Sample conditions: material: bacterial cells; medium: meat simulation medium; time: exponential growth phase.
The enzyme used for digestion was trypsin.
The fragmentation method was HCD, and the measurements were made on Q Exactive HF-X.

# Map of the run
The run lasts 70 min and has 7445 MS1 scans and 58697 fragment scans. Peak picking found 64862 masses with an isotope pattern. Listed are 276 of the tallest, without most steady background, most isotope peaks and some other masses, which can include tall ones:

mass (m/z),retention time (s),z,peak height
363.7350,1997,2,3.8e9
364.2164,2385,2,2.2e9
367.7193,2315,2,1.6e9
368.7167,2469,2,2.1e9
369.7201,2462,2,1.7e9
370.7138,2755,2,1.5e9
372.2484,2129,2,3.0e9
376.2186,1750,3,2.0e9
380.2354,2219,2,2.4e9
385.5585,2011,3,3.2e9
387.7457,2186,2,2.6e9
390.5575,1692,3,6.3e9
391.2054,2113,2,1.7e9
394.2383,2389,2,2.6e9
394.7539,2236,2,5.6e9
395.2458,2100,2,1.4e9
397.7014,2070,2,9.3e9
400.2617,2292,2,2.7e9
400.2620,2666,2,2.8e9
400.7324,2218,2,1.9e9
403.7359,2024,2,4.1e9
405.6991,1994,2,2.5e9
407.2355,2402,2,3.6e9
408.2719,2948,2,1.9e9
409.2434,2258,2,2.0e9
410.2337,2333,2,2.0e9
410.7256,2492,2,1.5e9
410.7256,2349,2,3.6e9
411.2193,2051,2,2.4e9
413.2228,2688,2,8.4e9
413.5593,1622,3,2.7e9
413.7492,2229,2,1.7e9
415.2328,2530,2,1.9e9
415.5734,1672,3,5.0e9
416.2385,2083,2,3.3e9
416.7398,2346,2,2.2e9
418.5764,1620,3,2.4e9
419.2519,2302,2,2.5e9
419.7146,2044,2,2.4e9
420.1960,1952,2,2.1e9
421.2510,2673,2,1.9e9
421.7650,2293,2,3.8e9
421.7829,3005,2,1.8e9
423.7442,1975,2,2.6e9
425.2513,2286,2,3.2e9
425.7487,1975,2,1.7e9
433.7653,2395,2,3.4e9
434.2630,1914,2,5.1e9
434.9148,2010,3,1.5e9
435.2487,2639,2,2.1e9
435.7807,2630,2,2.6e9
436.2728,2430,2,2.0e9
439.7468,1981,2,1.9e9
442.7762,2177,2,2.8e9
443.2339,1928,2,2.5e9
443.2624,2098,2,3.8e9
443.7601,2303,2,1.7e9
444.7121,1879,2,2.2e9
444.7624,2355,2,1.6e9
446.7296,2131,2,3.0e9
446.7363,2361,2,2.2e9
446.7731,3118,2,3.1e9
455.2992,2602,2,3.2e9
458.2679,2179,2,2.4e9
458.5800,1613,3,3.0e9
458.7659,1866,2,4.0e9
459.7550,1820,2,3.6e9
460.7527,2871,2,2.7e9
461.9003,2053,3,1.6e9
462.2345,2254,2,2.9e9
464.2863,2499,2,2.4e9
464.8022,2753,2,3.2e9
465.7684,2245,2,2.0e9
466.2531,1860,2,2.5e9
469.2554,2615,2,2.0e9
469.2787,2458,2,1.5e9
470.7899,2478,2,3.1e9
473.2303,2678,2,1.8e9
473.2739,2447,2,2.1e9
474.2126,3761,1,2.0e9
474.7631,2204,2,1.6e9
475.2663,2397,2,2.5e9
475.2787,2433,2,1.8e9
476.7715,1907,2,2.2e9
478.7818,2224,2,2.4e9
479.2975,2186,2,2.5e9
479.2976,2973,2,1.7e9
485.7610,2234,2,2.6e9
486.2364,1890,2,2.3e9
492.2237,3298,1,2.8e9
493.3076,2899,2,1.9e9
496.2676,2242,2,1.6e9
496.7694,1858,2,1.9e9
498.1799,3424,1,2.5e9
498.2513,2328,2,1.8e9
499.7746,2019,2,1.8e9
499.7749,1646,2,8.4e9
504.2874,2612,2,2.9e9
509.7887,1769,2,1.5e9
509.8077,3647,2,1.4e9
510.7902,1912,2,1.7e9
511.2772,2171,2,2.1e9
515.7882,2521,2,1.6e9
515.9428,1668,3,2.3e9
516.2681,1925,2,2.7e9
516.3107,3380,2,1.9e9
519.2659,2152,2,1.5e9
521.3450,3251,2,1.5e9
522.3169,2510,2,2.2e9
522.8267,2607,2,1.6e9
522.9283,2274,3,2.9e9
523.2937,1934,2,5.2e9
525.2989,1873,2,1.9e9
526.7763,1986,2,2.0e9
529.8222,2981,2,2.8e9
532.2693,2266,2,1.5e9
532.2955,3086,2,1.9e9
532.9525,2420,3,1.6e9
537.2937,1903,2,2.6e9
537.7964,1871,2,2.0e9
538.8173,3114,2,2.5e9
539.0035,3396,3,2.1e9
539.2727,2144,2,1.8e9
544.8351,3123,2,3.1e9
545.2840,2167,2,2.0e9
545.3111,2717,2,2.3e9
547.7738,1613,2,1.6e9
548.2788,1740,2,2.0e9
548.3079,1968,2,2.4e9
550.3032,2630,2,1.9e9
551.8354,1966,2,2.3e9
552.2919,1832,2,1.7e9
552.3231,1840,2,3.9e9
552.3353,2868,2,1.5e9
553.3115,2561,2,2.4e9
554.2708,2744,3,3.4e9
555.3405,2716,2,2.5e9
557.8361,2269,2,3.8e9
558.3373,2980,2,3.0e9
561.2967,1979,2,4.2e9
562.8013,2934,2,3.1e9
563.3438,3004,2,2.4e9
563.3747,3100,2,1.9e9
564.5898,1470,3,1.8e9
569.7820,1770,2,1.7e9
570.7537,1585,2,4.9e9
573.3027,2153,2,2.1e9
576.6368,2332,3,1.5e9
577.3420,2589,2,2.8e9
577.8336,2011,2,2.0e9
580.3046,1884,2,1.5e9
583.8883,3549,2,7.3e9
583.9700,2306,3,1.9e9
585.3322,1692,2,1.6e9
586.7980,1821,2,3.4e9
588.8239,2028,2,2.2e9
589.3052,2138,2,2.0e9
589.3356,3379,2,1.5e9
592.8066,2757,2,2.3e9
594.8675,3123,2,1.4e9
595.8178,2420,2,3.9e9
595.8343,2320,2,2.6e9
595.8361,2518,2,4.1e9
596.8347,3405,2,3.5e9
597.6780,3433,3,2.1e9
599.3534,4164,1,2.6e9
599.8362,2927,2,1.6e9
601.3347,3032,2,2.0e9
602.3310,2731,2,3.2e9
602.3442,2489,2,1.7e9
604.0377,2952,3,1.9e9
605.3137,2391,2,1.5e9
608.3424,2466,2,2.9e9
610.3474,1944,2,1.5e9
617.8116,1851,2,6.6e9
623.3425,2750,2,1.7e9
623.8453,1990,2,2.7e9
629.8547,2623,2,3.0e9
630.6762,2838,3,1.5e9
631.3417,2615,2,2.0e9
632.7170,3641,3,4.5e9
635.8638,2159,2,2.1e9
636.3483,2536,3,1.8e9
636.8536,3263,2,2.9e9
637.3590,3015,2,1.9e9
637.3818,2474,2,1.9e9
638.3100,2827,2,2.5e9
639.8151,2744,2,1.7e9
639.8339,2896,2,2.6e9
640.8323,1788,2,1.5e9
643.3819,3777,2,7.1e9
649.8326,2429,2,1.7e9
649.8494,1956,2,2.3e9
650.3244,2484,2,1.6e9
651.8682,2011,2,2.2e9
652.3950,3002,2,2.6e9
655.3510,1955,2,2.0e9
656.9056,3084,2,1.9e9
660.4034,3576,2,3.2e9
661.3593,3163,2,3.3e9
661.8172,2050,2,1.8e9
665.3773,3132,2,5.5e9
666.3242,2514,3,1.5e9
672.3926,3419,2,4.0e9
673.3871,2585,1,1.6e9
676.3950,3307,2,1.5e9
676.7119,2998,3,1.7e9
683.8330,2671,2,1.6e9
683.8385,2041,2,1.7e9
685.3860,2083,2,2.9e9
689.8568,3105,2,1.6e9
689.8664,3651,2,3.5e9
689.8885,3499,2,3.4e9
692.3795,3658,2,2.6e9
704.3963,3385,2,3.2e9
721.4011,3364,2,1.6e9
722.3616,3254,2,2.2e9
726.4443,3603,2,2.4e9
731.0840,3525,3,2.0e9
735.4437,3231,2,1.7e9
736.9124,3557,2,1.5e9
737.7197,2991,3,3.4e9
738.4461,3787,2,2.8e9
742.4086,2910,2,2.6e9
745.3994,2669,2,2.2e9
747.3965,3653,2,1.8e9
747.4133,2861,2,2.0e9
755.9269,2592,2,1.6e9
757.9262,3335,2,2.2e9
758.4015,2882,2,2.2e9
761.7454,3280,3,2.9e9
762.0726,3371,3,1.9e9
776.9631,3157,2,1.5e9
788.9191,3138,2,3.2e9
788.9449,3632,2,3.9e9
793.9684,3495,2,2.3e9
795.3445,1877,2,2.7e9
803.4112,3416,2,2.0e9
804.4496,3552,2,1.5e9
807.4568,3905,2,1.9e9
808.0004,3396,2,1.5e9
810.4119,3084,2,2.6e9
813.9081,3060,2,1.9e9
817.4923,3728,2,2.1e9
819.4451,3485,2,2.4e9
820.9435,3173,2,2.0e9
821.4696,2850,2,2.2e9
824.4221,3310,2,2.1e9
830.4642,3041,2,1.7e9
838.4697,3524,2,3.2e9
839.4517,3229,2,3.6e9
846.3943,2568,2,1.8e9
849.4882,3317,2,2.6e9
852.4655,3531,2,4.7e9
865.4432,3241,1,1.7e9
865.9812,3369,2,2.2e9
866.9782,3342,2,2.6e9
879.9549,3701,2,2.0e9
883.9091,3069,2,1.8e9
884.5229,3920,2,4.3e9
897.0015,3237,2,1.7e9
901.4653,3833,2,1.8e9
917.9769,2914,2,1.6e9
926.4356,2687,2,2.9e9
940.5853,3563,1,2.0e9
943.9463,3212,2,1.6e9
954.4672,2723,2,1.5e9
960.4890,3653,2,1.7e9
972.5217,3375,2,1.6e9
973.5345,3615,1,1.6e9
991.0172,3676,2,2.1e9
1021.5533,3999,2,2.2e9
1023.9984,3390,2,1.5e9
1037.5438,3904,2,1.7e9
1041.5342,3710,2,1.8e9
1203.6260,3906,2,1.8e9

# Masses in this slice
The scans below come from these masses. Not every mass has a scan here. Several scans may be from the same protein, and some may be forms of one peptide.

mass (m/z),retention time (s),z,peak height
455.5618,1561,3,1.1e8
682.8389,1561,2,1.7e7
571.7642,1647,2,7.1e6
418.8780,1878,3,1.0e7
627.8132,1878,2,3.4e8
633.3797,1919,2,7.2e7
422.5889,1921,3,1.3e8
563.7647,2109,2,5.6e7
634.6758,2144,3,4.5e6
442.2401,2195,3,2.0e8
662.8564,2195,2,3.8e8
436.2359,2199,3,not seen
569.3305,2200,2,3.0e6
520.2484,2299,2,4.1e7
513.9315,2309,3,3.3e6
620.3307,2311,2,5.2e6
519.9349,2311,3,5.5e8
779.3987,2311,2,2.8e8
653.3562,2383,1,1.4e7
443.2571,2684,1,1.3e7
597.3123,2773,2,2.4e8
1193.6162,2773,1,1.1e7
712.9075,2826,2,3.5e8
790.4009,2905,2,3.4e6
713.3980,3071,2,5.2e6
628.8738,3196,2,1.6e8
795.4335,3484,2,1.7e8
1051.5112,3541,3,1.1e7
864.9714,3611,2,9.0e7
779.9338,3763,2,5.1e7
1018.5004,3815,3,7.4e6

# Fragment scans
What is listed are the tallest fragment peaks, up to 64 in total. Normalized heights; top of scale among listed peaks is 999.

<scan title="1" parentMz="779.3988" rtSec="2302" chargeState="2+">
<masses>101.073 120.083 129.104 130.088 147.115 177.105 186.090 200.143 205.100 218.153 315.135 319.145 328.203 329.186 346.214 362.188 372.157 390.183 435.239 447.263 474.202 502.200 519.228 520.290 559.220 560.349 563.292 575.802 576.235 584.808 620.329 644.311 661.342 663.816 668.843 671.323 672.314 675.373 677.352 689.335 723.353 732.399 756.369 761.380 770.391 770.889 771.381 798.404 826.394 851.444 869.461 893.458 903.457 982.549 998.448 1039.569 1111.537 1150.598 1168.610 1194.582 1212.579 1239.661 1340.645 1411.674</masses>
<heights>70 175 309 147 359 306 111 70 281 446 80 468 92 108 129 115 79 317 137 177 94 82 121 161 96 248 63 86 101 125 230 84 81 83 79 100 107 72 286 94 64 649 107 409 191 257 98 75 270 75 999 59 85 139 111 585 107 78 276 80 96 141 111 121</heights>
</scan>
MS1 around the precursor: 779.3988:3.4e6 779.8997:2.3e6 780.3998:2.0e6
Peak annotations: 147.115 (y1+), 218.153 (y2+), 346.214 (y3+), 447.263 (y4+), 560.349 (y5+), 675.373 (y6+), 732.399 (y7+), 869.461 (y8+), 982.549 (y9+), 1039.569 (y10+), 520.290 (y10++), 1168.610 (y11+), 584.808 (y11++), 1239.661 (y12+), 620.329 (y12++), 677.352 (y13++), 205.100 (b2+), 319.145 (b3+), 390.183 (b4+), 519.228 (b5+), 689.335 (b7+), 826.394 (b8+), 998.448 (b10+), 1111.537 (b11+), 1212.579 (b12+), 1340.645 (b13+), 1411.674 (b14+), 129.104 (y1-H2O+), 130.088 (y1-NH3+), 200.143 (y2-H2O+), 328.203 (y3-H2O+), 329.186 (y3-NH3+), 851.444 (y8-H2O+), 1150.598 (y11-H2O+), 575.802 (y11-H2O++), 668.843 (y13-NH3++), 502.200 (b5-NH3+), 559.220 (b6-NH3+), 671.323 (b7-H2O+), 672.314 (b7-NH3+), 1194.582 (b12-H2O+), 177.105 (a2+), 362.188 (a4+), 661.342 (a7+), 798.404 (a8+), 770.391 (precursor-H2O++), 770.889 (precursor-NH3++), 186.090 (int(NA)), 315.135 (int(NAE)), 372.157 (int(NAEG)), 101.073 (immonium Q), 120.083 (immonium F)
Possible identities:
* GFNAEGIHGDLTQAK (0.99)
Protein: DEAD-box ATP-dependent RNA helicase CshA (cshA, A0A2X0QDV6)

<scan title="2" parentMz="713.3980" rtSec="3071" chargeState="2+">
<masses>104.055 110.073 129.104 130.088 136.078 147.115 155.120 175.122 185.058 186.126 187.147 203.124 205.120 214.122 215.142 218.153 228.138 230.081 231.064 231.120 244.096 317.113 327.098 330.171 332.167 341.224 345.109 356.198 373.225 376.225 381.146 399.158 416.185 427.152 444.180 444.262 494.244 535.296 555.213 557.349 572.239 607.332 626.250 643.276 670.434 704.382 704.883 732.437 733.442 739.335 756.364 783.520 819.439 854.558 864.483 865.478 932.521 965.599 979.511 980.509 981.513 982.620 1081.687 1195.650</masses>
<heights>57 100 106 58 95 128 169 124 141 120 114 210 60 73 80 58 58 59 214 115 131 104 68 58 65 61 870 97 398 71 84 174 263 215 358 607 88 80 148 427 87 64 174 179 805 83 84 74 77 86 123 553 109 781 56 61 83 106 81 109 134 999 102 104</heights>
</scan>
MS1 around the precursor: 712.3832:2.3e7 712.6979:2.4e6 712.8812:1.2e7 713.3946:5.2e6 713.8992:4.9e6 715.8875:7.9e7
Peak annotations: 175.122 (y1+), 373.225 (y3+), 444.262 (y4+), 557.349 (y5+), 670.434 (y6+), 783.520 (y7+), 854.558 (y8+), 982.620 (y9+), 1081.687 (y10+), 231.064 (b2+), 345.109 (b3+), 444.180 (b4+), 572.239 (b5+), 643.276 (b6+), 756.364 (b7+), 356.198 (y3-NH3+), 965.599 (y9-NH3+), 327.098 (b3-H2O+), 427.152 (b4-NH3+), 555.213 (b5-NH3+), 626.250 (b6-NH3+), 739.335 (b7-NH3+), 317.113 (a3+), 416.185 (a4+), 704.883 (precursor-NH3++), 186.126 (int(NV-CO)), 214.122 (int(NV)), 228.138 (int(VQ)), 230.081 (int(DN))
Possible identities:
* N(deam)DNVQAIIIAPTR (0.75)
* NDN(deam)VQAIIIAPTR (0.20)
Protein: DEAD-box ATP-dependent RNA helicase CshA (cshA, A0A2X0QDV6)

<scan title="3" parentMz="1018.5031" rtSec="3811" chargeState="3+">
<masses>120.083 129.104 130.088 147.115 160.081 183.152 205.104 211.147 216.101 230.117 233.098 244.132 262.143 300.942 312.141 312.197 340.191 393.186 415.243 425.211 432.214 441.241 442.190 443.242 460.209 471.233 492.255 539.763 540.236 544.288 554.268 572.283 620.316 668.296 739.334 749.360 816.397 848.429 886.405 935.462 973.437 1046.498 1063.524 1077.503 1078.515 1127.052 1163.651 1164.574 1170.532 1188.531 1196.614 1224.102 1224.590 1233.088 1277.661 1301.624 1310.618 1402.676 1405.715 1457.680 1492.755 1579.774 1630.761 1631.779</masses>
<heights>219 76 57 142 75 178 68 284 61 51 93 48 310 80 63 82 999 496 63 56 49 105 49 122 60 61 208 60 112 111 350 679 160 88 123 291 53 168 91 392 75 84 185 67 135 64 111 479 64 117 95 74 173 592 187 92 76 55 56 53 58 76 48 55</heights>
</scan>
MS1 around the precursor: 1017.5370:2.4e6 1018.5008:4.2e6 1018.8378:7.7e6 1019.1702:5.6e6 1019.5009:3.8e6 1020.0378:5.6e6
Peak annotations: 147.115 (y1+), 262.143 (y2+), 393.186 (y3+), 492.255 (y4+), 620.316 (y5+), 749.360 (y6+), 848.429 (y7+), 935.462 (y8+), 1063.524 (y9+), 1164.574 (y10+), 1277.661 (y11+), 1405.715 (y12+), 1492.755 (y13+), 1579.774 (y14+), 233.098 (b2+), 443.242 (b4+), 572.283 (b5+), 129.104 (y1-H2O+), 130.088 (y1-NH3+), 244.132 (y2-H2O+), 1046.498 (y9-NH3+), 312.141 (b3-H2O+), 554.268 (b5-H2O+), 205.104 (a2+), 415.243 (a4+), 544.288 (a5+), 183.152 (int(PL-CO)), 211.147 (int(PL)), 216.101 (int(SQ)), 230.117 (int(TQ)), 312.197 (int(TPL)), 340.191 (int(PLE)), 441.241 (int(TPLE)), 120.083 (immonium F)
Possible identities:
* MTPLEP(ox)PTEDQAFSSQLTQSVEQVMDK picked at isotope +1 (0.45)
* MTPLEPP(ox)TEDQAFSSQLTQSVEQVMDK picked at isotope +1 (0.40)
Protein: DEAD-box ATP-dependent RNA helicase CshA (cshA, A0A2X0QDV6)

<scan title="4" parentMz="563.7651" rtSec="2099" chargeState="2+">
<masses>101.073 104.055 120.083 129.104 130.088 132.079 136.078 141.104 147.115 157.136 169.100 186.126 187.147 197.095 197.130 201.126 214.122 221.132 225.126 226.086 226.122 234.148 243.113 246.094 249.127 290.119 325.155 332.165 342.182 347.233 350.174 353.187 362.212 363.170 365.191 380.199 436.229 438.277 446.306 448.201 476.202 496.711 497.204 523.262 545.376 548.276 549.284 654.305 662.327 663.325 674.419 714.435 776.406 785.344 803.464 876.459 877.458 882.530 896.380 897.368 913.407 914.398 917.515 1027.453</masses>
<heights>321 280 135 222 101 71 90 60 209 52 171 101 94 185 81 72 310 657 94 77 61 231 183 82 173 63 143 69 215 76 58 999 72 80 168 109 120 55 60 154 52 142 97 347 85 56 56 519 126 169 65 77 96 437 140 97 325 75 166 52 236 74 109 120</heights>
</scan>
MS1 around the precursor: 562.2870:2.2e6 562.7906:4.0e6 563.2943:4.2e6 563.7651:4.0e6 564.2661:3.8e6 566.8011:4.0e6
Peak annotations: 147.115 (y1+), 234.148 (y2+), 365.191 (y3+), 436.229 (y4+), 523.262 (y5+), 654.305 (y6+), 785.344 (y7+), 913.407 (y8+), 1027.453 (y9+), 214.122 (b2+), 342.182 (b3+), 129.104 (y1-H2O+), 130.088 (y1-NH3+), 896.380 (y8-NH3+), 448.201 (y8-H2O++), 197.095 (b2-NH3+), 325.155 (b3-NH3+), 186.126 (a2+), 101.073 (immonium Q), 104.055 (immonium M)
Possible identities:
* VNQMMSAMSK (0.99)
Protein: UPF0154 protein CNY62_12735 (CNY62_12735, A0A1D2KTL0)

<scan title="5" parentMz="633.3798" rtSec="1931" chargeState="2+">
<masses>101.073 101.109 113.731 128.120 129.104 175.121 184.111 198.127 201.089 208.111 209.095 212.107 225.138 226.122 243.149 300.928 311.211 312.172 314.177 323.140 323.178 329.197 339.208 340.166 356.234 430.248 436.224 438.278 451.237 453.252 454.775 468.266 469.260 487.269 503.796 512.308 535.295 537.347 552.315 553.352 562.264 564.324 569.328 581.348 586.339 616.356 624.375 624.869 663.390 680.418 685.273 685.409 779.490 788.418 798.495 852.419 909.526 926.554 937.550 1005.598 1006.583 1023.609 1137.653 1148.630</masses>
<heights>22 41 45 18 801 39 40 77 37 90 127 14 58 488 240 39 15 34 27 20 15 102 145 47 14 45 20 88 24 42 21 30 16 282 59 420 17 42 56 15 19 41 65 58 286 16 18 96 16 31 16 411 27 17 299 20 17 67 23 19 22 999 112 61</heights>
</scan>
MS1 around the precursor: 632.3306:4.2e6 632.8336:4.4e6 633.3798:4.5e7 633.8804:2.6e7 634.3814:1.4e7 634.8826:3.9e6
Peak annotations: 175.121 (y1+), 329.197 (y3+), 430.248 (y4+), 487.269 (y5+), 586.339 (y6+), 685.409 (y7+), 798.495 (y8+), 926.554 (y9+), 1023.609 (y10+), 512.308 (y10++), 1137.653 (y11+), 569.328 (y11++), 243.149 (b2+), 468.266 (b4+), 581.348 (b5+), 680.418 (b6+), 779.490 (b7+), 312.172 (y3-NH3+), 469.260 (y5-H2O+), 909.526 (y9-NH3+), 454.775 (y9-H2O++), 1005.598 (y10-H2O+), 1006.583 (y10-NH3+), 503.796 (y10-NH3++), 225.138 (b2-H2O+), 226.122 (b2-NH3+), 323.178 (b3-NH3+), 451.237 (b4-NH3+), 564.324 (b5-NH3+), 663.390 (b6-NH3+), 101.109 (a1+), 553.352 (a5+), 624.375 (precursor-H2O++), 624.869 (precursor-NH3++), 184.111 (int(NP-CO)), 212.107 (int(NP)), 339.208 (int(PQI)), 340.166 (int(NPQ)), 438.278 (int(PQIV)), 453.252 (int(NPQI)), 537.347 (int(PQIVV)), 101.073 (immonium Q)
Possible identities:
* KNPQIVVGTPGR (0.99)
Protein: DEAD-box ATP-dependent RNA helicase CshA (cshA, A0A2X0QDV6)

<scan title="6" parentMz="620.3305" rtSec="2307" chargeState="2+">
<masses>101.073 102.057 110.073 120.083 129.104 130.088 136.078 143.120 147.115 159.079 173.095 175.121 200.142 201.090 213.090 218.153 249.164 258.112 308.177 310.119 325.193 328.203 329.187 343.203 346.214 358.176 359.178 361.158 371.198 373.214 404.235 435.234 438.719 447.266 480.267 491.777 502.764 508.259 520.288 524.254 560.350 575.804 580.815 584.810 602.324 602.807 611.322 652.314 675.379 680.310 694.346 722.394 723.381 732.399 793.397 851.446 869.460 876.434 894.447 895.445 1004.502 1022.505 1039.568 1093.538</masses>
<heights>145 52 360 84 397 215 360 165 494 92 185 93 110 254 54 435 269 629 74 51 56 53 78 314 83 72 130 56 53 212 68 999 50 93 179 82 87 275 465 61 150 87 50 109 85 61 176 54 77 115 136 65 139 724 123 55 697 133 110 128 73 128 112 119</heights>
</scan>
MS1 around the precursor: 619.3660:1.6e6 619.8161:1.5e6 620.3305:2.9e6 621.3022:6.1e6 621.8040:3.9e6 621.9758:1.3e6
Against scan 1, this peptide measures about 318.14 Da lighter. The two peak together, so the shorter may have broken off the longer in the ion source. Recurring here: that scan's y4+, y5+, y6+, y7+, y8+, y10+, y10++ and y11++. Shifted by that mass: scan 1's b5+ to 201.090 (b2+ here), b7+ to 371.198 (b4+ here), b8+ to 508.259 (b5+ here), b10+ to 680.310 (b7+ here), b11+ to 793.397 (b8+ here).
Peak annotations: 147.115 (y1+), 218.153 (y2+), 346.214 (y3+), 447.266 (y4+), 560.350 (y5+), 675.379 (y6+), 732.399 (y7+), 869.460 (y8+), 435.234 (y8++), 491.777 (y9++), 1039.568 (y10+), 520.288 (y10++), 584.810 (y11++), 201.090 (b2+), 258.112 (b3+), 371.198 (b4+), 508.259 (b5+), 680.310 (b7+), 793.397 (b8+), 894.447 (b9+), 1022.505 (b10+), 1093.538 (b11+), 129.104 (y1-H2O+), 130.088 (y1-NH3+), 200.142 (y2-H2O+), 328.203 (y3-H2O+), 329.187 (y3-NH3+), 851.446 (y8-H2O+), 575.804 (y11-H2O++), 876.434 (b9-H2O+), 438.719 (b9-H2O++), 1004.502 (b10-H2O+), 173.095 (a2+), 343.203 (a4+), 480.267 (a5+), 652.314 (a7+), 611.322 (precursor-H2O++), 308.177 (int(GIH)), 310.119 (int(HGD)), 101.073 (immonium Q), 102.057 (immonium E), 110.073 (immonium H)
Possible identities:
* AEGIHGDLTQAK (0.99)
Protein: DEAD-box ATP-dependent RNA helicase CshA (cshA, A0A2X0QDV6)

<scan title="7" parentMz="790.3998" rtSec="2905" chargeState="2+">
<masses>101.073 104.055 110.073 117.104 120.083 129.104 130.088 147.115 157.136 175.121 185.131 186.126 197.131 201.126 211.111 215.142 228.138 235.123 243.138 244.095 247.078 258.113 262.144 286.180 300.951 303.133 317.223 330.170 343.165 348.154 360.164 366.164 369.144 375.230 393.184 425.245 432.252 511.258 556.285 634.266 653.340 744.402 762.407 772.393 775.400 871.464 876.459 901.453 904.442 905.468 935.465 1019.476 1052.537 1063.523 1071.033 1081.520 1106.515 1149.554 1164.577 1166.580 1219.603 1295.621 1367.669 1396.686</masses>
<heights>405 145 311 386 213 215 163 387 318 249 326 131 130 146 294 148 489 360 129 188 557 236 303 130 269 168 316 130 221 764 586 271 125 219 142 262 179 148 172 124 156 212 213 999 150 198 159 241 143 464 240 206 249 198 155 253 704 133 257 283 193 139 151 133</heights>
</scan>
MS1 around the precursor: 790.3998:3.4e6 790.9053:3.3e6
Peak annotations: 147.115 (y1+), 262.144 (y2+), 393.184 (y3+), 935.465 (y8+), 1063.523 (y9+), 1164.577 (y10+), 303.133 (b3+), 129.104 (y1-H2O+), 130.088 (y1-NH3+), 101.073 (immonium Q), 104.055 (immonium M)
Possible identities:
* SSQLTQSVEQVMDK (0.80)
Protein: DEAD-box ATP-dependent RNA helicase CshA (cshA, A0A2X0QDV6), if the peptide is right

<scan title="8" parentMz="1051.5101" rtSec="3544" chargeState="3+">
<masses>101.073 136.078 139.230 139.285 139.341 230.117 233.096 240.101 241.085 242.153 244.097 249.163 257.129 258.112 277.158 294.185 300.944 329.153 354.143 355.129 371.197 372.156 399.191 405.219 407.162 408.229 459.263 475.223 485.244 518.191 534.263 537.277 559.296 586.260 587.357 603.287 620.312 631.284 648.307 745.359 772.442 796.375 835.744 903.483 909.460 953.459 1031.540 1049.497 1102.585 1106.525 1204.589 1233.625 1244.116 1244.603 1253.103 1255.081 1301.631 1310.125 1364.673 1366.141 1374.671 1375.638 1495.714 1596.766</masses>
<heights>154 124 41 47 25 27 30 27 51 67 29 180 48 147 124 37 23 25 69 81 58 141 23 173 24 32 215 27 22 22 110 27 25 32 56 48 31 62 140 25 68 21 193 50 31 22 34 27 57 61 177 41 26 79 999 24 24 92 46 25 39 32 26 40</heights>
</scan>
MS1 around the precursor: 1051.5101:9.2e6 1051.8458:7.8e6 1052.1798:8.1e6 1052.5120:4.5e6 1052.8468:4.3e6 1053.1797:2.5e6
Peak annotations: 459.263 (y4+), 587.357 (y5+), 294.185 (y5++), 772.442 (y7+), 903.483 (y8+), 1031.540 (y9+), 1102.585 (y10+), 1233.625 (y11+), 1364.673 (y12+), 1495.714 (y13+), 1596.766 (y14+), 1049.497 (y18++), 1106.525 (y19++), 1204.589 (y21++), 1253.103 (y22++), 1310.125 (y23++), 1374.671 (y24++), 277.158 (b2+), 405.219 (b3+), 534.263 (b4+), 648.307 (b5+), 745.359 (b6+), 1244.116 (y22-H2O++), 1244.603 (y22-NH3++), 1301.631 (y23-NH3++), 1366.141 (y24-NH3++), 631.284 (b5-NH3+), 249.163 (a2+), 620.312 (a5+), 230.117 (int(QE-CO)), 240.101 (int(QE-H2O)), 242.153 (int(LQ)), 244.097 (int(EN)), 258.112 (int(QE)), 371.197 (int(LQE)), 372.156 (int(QEN)), 408.229 (int(NPPV)), 485.244 (int(LQEN)), 537.277 (int(PPVNE)), 101.073 (immonium Q), 136.078 (immonium Y)
Possible identities:
* YLQENPPVNEQMLTMMMAQMGQKPSQK (0.99)
Protein: UPF0154 protein CNY62_12735 (CNY62_12735, A0A1D2KTL0)

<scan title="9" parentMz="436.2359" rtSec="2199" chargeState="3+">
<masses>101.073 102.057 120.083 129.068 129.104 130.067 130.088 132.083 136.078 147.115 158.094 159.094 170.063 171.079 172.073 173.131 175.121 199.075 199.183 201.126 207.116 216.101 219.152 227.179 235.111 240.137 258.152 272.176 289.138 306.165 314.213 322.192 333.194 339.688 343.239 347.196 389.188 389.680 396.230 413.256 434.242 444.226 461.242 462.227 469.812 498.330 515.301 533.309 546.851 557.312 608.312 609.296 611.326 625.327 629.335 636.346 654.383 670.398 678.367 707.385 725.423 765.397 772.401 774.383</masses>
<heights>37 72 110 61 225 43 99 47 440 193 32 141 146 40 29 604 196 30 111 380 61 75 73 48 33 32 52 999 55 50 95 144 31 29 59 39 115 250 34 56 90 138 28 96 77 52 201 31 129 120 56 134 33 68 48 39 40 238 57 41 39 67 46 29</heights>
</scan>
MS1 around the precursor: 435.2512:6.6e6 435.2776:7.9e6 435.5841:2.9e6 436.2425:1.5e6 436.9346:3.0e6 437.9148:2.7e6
Peak annotations: nothing assigned
Possible identities: unidentified

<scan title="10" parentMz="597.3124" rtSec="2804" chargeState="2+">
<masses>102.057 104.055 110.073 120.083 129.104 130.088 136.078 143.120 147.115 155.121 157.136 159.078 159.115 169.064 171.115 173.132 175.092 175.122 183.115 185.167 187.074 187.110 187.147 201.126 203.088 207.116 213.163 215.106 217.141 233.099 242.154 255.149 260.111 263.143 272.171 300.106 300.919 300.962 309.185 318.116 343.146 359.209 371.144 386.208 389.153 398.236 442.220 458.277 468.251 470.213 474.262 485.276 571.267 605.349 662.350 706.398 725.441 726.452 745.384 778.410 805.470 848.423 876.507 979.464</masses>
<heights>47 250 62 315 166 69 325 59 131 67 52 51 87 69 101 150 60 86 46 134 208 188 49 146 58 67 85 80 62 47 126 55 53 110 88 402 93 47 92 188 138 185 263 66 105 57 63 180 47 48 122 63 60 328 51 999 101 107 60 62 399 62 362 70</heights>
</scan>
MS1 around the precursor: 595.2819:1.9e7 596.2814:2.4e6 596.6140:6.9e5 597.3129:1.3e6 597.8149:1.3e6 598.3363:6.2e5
Peak annotations: 175.122 (y1+), 359.209 (y3+), 458.277 (y4+), 605.349 (y5+), 706.398 (y6+), 805.470 (y7+), 876.507 (y8+), 187.074 (b2+), 318.116 (b3+), 389.153 (b4+), 255.149 (y2-NH3+), 169.064 (b2-H2O+), 300.106 (b3-H2O+), 371.144 (b4-H2O+), 470.213 (b5-H2O+), 571.267 (b6-H2O+), 102.057 (a1+), 159.078 (a2+), 143.120 (int(AV-CO)), 159.115 (int(VS-CO)), 171.115 (int(AV)), 173.132 (int(VT-CO)), 175.092 (int(MA-CO)), 183.115 (int(VT-H2O)), 187.110 (int(VS)), 201.126 (int(VT)), 203.088 (int(MA)), 260.111 (int(GMA)), 104.055 (immonium M), 120.083 (immonium F)
Possible identities:
* EGMAVTFVSPR (0.99)
Protein: DEAD-box ATP-dependent RNA helicase CshA (cshA, A0A2X0QDV6)

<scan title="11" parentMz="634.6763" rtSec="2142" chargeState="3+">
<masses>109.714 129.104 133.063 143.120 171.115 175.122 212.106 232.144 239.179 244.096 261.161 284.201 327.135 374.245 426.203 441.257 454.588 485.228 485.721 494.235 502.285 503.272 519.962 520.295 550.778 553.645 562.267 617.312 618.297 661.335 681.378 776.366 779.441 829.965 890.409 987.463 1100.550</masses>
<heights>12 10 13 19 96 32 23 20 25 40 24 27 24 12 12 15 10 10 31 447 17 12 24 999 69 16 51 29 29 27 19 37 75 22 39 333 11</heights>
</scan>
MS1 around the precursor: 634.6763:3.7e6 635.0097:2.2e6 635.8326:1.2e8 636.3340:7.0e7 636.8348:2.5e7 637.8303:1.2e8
Peak annotations: 175.122 (y1+), 441.257 (y7++), 681.378 (y11++), 779.441 (y13++), 519.962 (y13+++), 829.965 (y14++), 553.645 (y14+++), 244.096 (b2+), 327.135 (b3-H2O+)
Possible identities:
* DQTPVHITEERPLPNR (0.90)
Protein: DEAD-box ATP-dependent RNA helicase CshA (cshA, A0A2X0QDV6)

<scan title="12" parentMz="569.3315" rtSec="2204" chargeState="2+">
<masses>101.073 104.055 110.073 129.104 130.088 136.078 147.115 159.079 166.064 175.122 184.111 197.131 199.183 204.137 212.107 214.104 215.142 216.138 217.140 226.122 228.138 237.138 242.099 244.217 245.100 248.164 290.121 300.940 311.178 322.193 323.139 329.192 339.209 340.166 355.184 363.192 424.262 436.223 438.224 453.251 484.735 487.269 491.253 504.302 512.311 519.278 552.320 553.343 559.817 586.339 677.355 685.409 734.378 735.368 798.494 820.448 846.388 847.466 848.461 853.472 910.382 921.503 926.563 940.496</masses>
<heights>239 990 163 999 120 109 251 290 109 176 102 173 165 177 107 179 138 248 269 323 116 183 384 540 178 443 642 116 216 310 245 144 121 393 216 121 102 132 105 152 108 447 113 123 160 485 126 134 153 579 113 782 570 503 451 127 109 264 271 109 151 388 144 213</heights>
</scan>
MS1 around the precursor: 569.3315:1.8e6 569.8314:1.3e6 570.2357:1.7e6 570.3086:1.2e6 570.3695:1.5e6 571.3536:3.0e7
Relative to scan 5, this peptide measures about 128.10 Da lighter. Recurring here: that scan's y1+, y5+, y6+, y7+, y8+, y9+ and y10++. Shifted by that mass: that scan's b4+ to 340.166 (b3+ here), b5+ to 453.251 (b4+ here), b6+ to 552.320 (b5+ here).
Peak annotations: 175.122 (y1+), 487.269 (y5+), 586.339 (y6+), 685.409 (y7+), 798.494 (y8+), 926.563 (y9+), 512.311 (y10++), 212.107 (b2+), 340.166 (b3+), 453.251 (b4+), 552.320 (b5+), 323.139 (b3-NH3+), 436.223 (b4-NH3+), 184.111 (a2+), 339.209 (int(PQI)), 101.073 (immonium Q)
Possible identities:
* NPQIVVGTPGR (0.99)
Protein: DEAD-box ATP-dependent RNA helicase CshA (cshA, A0A2X0QDV6)
Probable second peptide in the scan: TGMLGSVENTK/2 at m/z 568.79, with 147.115 (y1+), 159.079 (b2+), 248.164 (y2+), 290.121 (b3+), 491.253 (y4+), 677.355 (y6+), 734.378 (y7+), 847.466 (y8+)

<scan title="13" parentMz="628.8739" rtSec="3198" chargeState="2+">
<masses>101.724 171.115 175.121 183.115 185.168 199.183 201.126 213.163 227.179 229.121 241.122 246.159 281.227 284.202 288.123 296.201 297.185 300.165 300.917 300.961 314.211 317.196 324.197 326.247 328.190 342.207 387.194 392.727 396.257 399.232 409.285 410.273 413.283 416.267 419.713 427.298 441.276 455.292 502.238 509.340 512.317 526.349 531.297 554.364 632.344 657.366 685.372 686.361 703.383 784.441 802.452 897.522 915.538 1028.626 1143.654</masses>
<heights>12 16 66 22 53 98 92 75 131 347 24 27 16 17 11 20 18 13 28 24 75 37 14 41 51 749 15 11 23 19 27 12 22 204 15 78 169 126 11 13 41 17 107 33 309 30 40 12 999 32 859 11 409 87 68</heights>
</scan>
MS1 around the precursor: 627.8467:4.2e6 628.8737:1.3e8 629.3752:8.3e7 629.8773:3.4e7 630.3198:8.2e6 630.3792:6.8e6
Peak annotations: 175.121 (y1+), 246.159 (y2+), 317.196 (y3+), 416.267 (y4+), 531.297 (y5+), 632.344 (y6+), 703.383 (y7+), 802.452 (y8+), 915.538 (y9+), 1028.626 (y10+), 1143.654 (y11+), 229.121 (b2+), 342.207 (b3+), 455.292 (b4+), 554.364 (b5+), 685.372 (y7-H2O+), 686.361 (y7-NH3+), 784.441 (y8-H2O+), 392.727 (y8-H2O++), 897.522 (y9-H2O+), 324.197 (b3-H2O+), 201.126 (a2+), 314.211 (a3+), 427.298 (a4+), 171.115 (int(VA)), 185.168 (int(LV-CO)), 199.183 (int(IL-CO)), 213.163 (int(LV)), 227.179 (int(IL)), 284.202 (int(LVA)), 288.123 (int(ATD)), 326.247 (int(ILV)), 387.194 (int(VATD)), 441.276 (int(DILV))
Possible identities:
* IDILVATDVAAR (0.99)
Protein: DEAD-box ATP-dependent RNA helicase CshA (cshA, A0A2X0QDV6)

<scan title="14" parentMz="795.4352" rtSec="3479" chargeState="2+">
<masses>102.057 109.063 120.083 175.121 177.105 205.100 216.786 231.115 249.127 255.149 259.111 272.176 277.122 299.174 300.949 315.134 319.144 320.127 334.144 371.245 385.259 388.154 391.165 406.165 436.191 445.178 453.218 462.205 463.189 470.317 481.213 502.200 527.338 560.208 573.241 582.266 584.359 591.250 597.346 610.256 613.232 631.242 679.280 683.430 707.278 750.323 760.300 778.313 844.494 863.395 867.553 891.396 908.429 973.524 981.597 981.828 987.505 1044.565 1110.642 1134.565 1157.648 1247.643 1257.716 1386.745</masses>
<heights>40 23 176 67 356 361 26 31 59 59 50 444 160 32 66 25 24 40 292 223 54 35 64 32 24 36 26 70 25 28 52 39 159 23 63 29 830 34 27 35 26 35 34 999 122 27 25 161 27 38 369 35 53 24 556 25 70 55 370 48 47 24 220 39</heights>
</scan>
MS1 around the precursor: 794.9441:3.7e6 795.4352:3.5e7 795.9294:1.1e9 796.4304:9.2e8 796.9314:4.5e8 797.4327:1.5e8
Peak annotations: 175.121 (y1+), 385.259 (y3+), 597.346 (y5+), 987.505 (y9+), 1134.565 (y10+), 1247.643 (y11+), 120.083 (immonium F)
Possible identities:
* QTLLFSATMPDPIR (0.75)
* QTLLFSATMPDIPR (0.15)
Protein: DEAD-box ATP-dependent RNA helicase CshA (cshA, A0A2X0QDV6), if the peptide is right
Probable second peptide in the scan: GFEFENAIVGGVVPR/2 at m/z 795.93, with 205.100 (b2+), 272.176 (y2+), 334.144 (b3+), 371.245 (y3+), 470.317 (y4+), 481.213 (b4+), 527.338 (y5+), 584.359 (y6+), 610.256 (b5+), 683.430 (y7+), 867.553 (y9+), 908.429 (b8+), 981.597 (y10+), 1110.642 (y11+), 1257.716 (y12+), 1386.745 (y13+)

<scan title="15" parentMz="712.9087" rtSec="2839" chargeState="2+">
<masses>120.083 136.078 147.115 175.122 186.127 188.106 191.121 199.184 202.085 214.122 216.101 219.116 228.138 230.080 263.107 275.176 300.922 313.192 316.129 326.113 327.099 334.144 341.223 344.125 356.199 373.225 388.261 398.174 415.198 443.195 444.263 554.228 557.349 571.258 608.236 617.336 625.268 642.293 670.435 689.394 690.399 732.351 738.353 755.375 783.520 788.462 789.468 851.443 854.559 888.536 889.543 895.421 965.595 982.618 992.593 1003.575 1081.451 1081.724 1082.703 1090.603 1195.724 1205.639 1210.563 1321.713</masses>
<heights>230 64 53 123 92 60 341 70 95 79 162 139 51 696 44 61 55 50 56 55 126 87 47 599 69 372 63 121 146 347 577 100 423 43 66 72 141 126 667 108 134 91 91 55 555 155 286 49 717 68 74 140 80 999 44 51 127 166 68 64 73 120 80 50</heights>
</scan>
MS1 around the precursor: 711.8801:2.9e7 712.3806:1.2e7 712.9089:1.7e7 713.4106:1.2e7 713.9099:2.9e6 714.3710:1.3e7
Peak annotations: 175.122 (y1+), 373.225 (y3+), 444.263 (y4+), 557.349 (y5+), 670.435 (y6+), 783.520 (y7+), 854.559 (y8+), 982.618 (y9+), 1195.724 (y11+), 230.080 (b2+), 344.125 (b3+), 443.195 (b4+), 571.258 (b5+), 642.293 (b6+), 755.375 (b7+), 356.199 (y3-NH3+), 965.595 (y9-NH3+), 326.113 (b3-H2O+), 327.099 (b3-NH3+), 554.228 (b5-NH3+), 625.268 (b6-NH3+), 738.353 (b7-NH3+), 851.443 (b8-NH3+), 202.085 (a2+), 316.129 (a3+), 415.198 (a4+), 186.127 (int(NV-CO)), 214.122 (int(NV)), 228.138 (int(VQ)), 313.192 (int(QAI))
Possible identities:
* NDNVQAIIIAPTR (0.99)
Protein: DEAD-box ATP-dependent RNA helicase CshA (cshA, A0A2X0QDV6)
Probable second peptide in the scan: AFDSNVVTAELQK/2 at m/z 711.38, with 147.115 (y1+), 219.116 (b2+), 275.176 (y2+), 334.144 (b3+), 388.261 (y3+), 689.394 (y6+), 788.462 (y7+)

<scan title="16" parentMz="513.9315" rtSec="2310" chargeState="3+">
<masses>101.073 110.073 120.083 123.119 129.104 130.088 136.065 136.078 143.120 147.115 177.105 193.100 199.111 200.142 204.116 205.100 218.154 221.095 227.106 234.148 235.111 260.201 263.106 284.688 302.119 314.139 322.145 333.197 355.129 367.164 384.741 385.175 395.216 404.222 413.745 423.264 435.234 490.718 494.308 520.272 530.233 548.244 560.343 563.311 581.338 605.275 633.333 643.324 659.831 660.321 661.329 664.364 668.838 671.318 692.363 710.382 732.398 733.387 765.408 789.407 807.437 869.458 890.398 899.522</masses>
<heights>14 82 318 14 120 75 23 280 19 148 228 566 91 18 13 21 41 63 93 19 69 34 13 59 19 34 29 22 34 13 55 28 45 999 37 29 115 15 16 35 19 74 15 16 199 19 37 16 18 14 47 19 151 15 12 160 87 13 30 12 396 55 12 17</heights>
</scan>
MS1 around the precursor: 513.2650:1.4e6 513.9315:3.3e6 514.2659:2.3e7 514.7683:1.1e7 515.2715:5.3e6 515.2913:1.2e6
Compared with scan 1, the neutral mass is about 18.01 Da lighter. Shared peaks include scan 1's b2+, y1+, y2+, y5+, y7+ and y8+. Shifted by that mass: that scan's b7+ to 671.318.
Peak annotations: 147.115 (y1+), 218.154 (y2+), 560.343 (y5+), 732.398 (y7+), 869.458 (y8+), 435.234 (y8++), 205.100 (b2+), 671.318 (b7+), 490.718 (b10++), 129.104 (y1-H2O+), 130.088 (y1-NH3+), 200.142 (y2-H2O+), 659.831 (y13-NH3++), 302.119 (b3-NH3+), 177.105 (a2+), 643.324 (a7+), 101.073 (immonium Q), 110.073 (immonium H), 120.083 (immonium F)
Possible identities:
* GFNAE(-h2o)GIHGDLTQAK (0.70)
Protein: DEAD-box ATP-dependent RNA helicase CshA (cshA, A0A2X0QDV6), if the peptide is right

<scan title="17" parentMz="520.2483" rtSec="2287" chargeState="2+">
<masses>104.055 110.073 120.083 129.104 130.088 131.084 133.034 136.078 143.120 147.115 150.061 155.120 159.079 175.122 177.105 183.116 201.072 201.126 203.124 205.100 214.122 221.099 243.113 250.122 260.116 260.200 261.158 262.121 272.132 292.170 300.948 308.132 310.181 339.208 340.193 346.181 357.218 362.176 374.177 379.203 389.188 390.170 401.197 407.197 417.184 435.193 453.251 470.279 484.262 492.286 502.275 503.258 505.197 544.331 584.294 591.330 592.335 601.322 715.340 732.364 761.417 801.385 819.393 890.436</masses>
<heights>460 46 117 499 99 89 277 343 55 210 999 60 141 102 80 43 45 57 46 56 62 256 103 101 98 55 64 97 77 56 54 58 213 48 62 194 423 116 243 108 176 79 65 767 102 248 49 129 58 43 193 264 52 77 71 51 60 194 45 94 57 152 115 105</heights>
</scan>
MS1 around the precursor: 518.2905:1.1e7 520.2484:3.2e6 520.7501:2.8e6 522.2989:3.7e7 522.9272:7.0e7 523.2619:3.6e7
Peak annotations: 150.061 (y1+), 221.099 (y2+), 308.132 (y3+), 470.279 (b4+), 601.322 (b5+), 732.364 (b6+), 819.393 (b7+), 890.436 (b8+), 453.251 (b4-NH3+), 584.294 (b5-NH3+), 715.340 (b6-NH3+), 801.385 (b7-H2O+), 401.197 (b7-H2O++), 505.197 (int(NQMM)), 104.055 (immonium M)
Possible identities:
* KVNQMMSAM (0.99)
Protein: UPF0154 protein CNY62_12735 (CNY62_12735, A0A1D2KTL0)

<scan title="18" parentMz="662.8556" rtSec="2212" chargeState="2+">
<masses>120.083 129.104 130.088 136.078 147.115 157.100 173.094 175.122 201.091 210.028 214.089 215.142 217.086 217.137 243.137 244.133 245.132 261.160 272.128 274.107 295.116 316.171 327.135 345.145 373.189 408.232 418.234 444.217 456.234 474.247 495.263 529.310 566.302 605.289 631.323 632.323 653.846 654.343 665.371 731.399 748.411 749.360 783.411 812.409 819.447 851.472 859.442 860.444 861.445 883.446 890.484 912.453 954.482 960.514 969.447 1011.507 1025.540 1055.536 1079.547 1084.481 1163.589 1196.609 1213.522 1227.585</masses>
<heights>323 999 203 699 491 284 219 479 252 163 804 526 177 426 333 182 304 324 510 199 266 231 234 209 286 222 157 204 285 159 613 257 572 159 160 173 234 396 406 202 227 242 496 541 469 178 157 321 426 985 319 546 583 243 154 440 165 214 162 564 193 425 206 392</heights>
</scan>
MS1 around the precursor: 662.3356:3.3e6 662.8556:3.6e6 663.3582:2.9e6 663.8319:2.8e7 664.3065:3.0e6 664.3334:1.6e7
Peak annotations: 175.122 (y1+), 783.411 (y7+), 912.453 (y8+), 1025.540 (y9+), 1196.609 (y11+), 1079.547 (b10+), 653.846 (precursor-H2O++), 654.343 (precursor-NH3++), 136.078 (immonium Y)
Possible identities:
* KGNLESYVTSAR (0.99)
Protein: DEAD-box ATP-dependent RNA helicase CshA (cshA, A0A2X0QDV6)
Probable second peptide in the scan: IEDGYMEAAAEK/2 at m/z 663.81, with 147.115 (y1+), 243.137 (b2+), 418.234 (y4+), 749.360 (y7+), 969.447 (y9+), 1084.481 (y10+), 1213.522 (y11+)

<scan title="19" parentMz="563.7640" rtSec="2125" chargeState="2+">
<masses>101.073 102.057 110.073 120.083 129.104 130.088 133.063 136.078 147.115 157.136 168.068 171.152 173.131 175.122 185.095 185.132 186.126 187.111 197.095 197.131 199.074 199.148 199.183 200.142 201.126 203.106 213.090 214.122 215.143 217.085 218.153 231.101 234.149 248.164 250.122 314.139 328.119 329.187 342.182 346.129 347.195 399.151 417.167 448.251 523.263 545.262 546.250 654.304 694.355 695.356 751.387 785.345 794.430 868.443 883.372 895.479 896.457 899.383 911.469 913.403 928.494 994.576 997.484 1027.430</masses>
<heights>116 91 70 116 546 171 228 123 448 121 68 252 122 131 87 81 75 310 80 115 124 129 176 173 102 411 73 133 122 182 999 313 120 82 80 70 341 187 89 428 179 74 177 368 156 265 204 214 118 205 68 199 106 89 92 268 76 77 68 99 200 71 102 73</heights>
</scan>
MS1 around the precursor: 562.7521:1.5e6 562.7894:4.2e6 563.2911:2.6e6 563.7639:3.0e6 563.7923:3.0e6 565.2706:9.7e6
Same precursor as scan 4 and at about the same time. Recurring here: scan 4's b2+, b3+, y1+, y2+, y5+, y6+, y7+ and y8+.
Peak annotations: 147.115 (y1+), 234.149 (y2+), 523.263 (y5+), 654.304 (y6+), 785.345 (y7+), 913.403 (y8+), 214.122 (b2+), 342.182 (b3+), 129.104 (y1-H2O+), 130.088 (y1-NH3+), 197.095 (b2-NH3+), 186.126 (a2+), 101.073 (immonium Q)
Possible identities:
* VNQMMSAMSK (0.99)
Protein: UPF0154 protein CNY62_12735 (CNY62_12735, A0A1D2KTL0)

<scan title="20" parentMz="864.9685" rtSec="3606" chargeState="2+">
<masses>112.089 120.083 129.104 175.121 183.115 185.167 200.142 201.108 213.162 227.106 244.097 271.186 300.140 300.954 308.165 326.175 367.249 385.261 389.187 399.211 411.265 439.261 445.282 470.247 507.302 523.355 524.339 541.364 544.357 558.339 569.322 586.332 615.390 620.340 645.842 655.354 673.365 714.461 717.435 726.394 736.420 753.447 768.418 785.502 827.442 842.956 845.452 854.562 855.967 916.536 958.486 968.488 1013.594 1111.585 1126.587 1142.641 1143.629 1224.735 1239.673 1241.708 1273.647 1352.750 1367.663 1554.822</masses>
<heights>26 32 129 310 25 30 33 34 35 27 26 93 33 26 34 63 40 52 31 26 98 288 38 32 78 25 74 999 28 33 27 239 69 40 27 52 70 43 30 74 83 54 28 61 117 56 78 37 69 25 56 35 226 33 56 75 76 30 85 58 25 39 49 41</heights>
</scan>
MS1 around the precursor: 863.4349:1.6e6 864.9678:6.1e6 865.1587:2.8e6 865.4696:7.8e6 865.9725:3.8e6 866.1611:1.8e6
Peak annotations: 175.121 (y1+), 541.364 (y4+), 753.447 (y6+), 645.842 (y11++), 326.175 (b3+), 439.261 (b4+), 586.332 (b5+), 673.365 (b6+), 845.452 (b8+), 1554.822 (b14+), 523.355 (y4-H2O+), 524.339 (y4-NH3+), 736.420 (y6-NH3+), 1126.587 (y10-NH3+), 1273.647 (y11-NH3+), 308.165 (b3-H2O+), 655.354 (b6-H2O+), 726.394 (b7-H2O+), 827.442 (b8-H2O+), 958.486 (b9-H2O+), 411.265 (a4+), 558.339 (a5+), 855.967 (precursor-H2O++), 367.249 (int(PIR)), 112.089 (immonium R-NH3), 120.083 (immonium F)
Possible identities:
* (pyro)-QTLLFSATMPDPIRR (0.99)
Protein: DEAD-box ATP-dependent RNA helicase CshA (cshA, A0A2X0QDV6)

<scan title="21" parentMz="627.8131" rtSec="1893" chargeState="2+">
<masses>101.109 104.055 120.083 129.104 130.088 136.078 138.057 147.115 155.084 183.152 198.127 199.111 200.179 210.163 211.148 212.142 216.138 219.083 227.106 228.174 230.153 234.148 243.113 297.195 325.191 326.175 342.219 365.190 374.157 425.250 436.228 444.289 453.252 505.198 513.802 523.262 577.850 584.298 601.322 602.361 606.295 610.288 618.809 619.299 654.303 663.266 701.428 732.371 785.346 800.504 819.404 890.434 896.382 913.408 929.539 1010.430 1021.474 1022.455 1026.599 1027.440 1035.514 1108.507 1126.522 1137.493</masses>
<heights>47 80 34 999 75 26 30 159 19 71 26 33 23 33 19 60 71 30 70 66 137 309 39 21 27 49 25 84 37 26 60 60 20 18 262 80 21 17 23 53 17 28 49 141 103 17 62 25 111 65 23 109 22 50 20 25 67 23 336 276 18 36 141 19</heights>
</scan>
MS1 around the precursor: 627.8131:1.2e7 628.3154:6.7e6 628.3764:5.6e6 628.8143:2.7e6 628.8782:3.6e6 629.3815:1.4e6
Compared with scan 4, the neutral mass is about 128.10 Da heavier. Recurring here: scan 4's y1+, y2+, y3+, y4+, y5+, y6+, y7+ and y8+. Moved by the same mass: that scan's b2+ to 342.219 (b3+ here).
Peak annotations: 147.115 (y1+), 234.148 (y2+), 365.190 (y3+), 436.228 (y4+), 523.262 (y5+), 654.303 (y6+), 785.346 (y7+), 913.408 (y8+), 1126.522 (y10+), 228.174 (b2+), 342.219 (b3+), 601.322 (b5+), 819.404 (b7+), 890.434 (b8+), 1021.474 (b9+), 1108.507 (b10+), 129.104 (y1-H2O+), 130.088 (y1-NH3+), 216.138 (y2-H2O+), 896.382 (y8-NH3+), 1010.430 (y9-NH3+), 210.163 (b2-H2O+), 211.148 (b2-NH3+), 325.191 (b3-NH3+), 453.252 (b4-NH3+), 584.298 (b5-NH3+), 101.109 (a1+), 200.179 (a2+), 618.809 (precursor-H2O++), 619.299 (precursor-NH3++), 219.083 (int(MS)), 243.113 (int(NQ)), 374.157 (int(NQM)), 505.198 (int(NQMM)), 104.055 (immonium M)
Possible identities:
* KVNQMMSAMSK (0.99)
Protein: UPF0154 protein CNY62_12735 (CNY62_12735, A0A1D2KTL0)

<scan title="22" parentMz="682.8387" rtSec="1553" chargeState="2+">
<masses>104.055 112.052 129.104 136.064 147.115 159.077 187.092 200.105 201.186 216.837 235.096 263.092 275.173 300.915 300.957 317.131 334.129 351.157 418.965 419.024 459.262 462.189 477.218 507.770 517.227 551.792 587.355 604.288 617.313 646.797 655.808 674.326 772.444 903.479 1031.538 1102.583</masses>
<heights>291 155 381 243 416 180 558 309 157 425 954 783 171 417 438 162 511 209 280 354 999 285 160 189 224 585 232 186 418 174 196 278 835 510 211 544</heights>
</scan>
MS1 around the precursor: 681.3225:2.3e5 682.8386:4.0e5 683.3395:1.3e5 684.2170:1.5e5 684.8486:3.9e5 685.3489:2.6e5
Relative to scan 8, this peptide measures about 1787.85 Da lighter. The peaks in common include that scan's y4+, y5+, y7+, y8+, y9+ and y10+.
Peak annotations: 147.115 (y1+), 275.173 (y2+), 459.262 (y4+), 587.355 (y5+), 772.444 (y7+), 903.479 (y8+), 1031.538 (y9+), 1102.583 (y10+), 551.792 (y10++), 617.313 (y11++), 263.092 (b2+), 334.129 (b3+), 462.189 (b4+), 129.104 (y1-H2O+), 507.770 (y9-NH3++), 235.096 (a2+), 674.326 (precursor-NH3++), 200.105 (int(AQ)), 317.131 (int(QMG)), 104.055 (immonium M)
Possible identities:
* MMAQMGQKPSQK (0.99)
Protein: UPF0154 protein CNY62_12735 (CNY62_12735, A0A1D2KTL0)

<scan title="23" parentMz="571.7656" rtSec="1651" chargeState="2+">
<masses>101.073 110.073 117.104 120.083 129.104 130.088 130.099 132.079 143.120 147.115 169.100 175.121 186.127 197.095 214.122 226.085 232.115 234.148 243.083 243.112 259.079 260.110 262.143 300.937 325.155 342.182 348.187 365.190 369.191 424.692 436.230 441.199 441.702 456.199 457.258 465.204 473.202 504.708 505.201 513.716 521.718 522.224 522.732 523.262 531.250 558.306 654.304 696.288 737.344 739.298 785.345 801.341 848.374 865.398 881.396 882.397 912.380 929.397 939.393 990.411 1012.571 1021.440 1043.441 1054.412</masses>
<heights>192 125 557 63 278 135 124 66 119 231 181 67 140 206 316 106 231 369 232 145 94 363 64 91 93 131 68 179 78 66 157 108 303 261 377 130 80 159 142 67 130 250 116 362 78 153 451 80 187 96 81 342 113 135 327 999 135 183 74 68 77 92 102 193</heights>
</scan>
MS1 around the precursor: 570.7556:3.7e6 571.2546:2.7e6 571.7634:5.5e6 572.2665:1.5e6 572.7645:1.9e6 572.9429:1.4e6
Compared with scan 4, the neutral mass is about 16.00 Da heavier. Shared peaks include scan 4's b2+, b3+, y1+, y2+, y3+, y4+, y5+ and y6+. Shifted by that mass: that scan's y7+ to 801.341, y8+ to 929.397, y9+ to 1043.441.
Peak annotations: 147.115 (y1+), 234.148 (y2+), 365.190 (y3+), 436.230 (y4+), 523.262 (y5+), 654.304 (y6+), 801.341 (y7+), 929.397 (y8+), 465.204 (y8++), 1043.441 (y9+), 522.224 (y9++), 214.122 (b2+), 342.182 (b3+), 129.104 (y1-H2O+), 130.088 (y1-NH3+), 737.344 (y7-CH4SO+), 865.398 (y8-CH4SO+), 912.380 (y8-NH3+), 456.199 (y8-H2O++), 513.716 (y9-NH3++), 197.095 (b2-NH3+), 325.155 (b3-NH3+), 186.127 (a2+), 101.073 (immonium Q)
Possible identities:
* VNQM(ox)MSAMSK (0.90)
Protein: UPF0154 protein CNY62_12735 (CNY62_12735, A0A1D2KTL0)

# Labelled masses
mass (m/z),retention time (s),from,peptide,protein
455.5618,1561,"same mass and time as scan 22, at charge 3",MMAQMGQKPSQK,UPF0154 protein CNY62_12735 (A0A1D2KTL0)
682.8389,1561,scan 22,MMAQMGQKPSQK,UPF0154 protein CNY62_12735 (A0A1D2KTL0)
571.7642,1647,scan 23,VNQM(ox)MSAMSK,UPF0154 protein CNY62_12735 (A0A1D2KTL0)
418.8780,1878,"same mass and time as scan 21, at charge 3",KVNQMMSAMSK,UPF0154 protein CNY62_12735 (A0A1D2KTL0)
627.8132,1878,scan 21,KVNQMMSAMSK,UPF0154 protein CNY62_12735 (A0A1D2KTL0)
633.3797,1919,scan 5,KNPQIVVGTPGR,cshA
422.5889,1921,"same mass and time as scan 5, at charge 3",KNPQIVVGTPGR,cshA
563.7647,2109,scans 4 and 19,VNQMMSAMSK,UPF0154 protein CNY62_12735 (A0A1D2KTL0)
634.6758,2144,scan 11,DQTPVHITEERPLPNR,cshA
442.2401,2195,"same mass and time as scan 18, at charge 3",KGNLESYVTSAR,cshA
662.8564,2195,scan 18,KGNLESYVTSAR,cshA
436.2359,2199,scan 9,no label,-
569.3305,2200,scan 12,NPQIVVGTPGR,cshA
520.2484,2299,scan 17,KVNQMMSAM,UPF0154 protein CNY62_12735 (A0A1D2KTL0)
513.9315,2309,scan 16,GFNAE(-h2o)GIHGDLTQAK (uncertain),"cshA, if the peptide is right"
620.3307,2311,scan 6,AEGIHGDLTQAK,cshA
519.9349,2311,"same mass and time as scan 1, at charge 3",GFNAEGIHGDLTQAK,cshA
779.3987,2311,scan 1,GFNAEGIHGDLTQAK,cshA
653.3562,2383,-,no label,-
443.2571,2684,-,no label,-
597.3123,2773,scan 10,EGMAVTFVSPR,cshA
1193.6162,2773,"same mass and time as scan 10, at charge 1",EGMAVTFVSPR,cshA
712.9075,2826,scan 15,NDNVQAIIIAPTR,cshA
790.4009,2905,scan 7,SSQLTQSVEQVMDK (uncertain),"cshA, if the peptide is right"
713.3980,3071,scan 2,N(deam)DNVQAIIIAPTR (site uncertain),cshA
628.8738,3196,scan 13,IDILVATDVAAR,cshA
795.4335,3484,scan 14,QTLLFSATMPDPIR (uncertain),"cshA, if the peptide is right"
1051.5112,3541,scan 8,YLQENPPVNEQMLTMMMAQMGQKPSQK,UPF0154 protein CNY62_12735 (A0A1D2KTL0)
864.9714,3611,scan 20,(pyro)-QTLLFSATMPDPIRR,cshA
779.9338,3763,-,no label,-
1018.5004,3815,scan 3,MTPLEP(ox)PTEDQAFSSQLTQSVEQVMDK picked at isotope +1 (site uncertain),cshA

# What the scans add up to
- Scans 1, 2, 3, 5, 6, 10, 11, 12, 13, 15, 18 and 20: 11 peptides of DEAD-box ATP-dependent RNA helicase CshA (cshA, A0A2X0QDV6). These scans cover residues 68-80, 119-130, 177-191, 264-278, 291-302, 337-347, 363-389, 392-403 and 427-442 of its 516 residues. Scans 7, 14 and 16 may belong here too.
- Scans 4, 8, 17, 19, 21, 22 and 23: 5 peptides of UPF0154 protein CNY62_12735 (CNY62_12735, A0A1D2KTL0). These scans cover residues 32-69 of its 86 residues.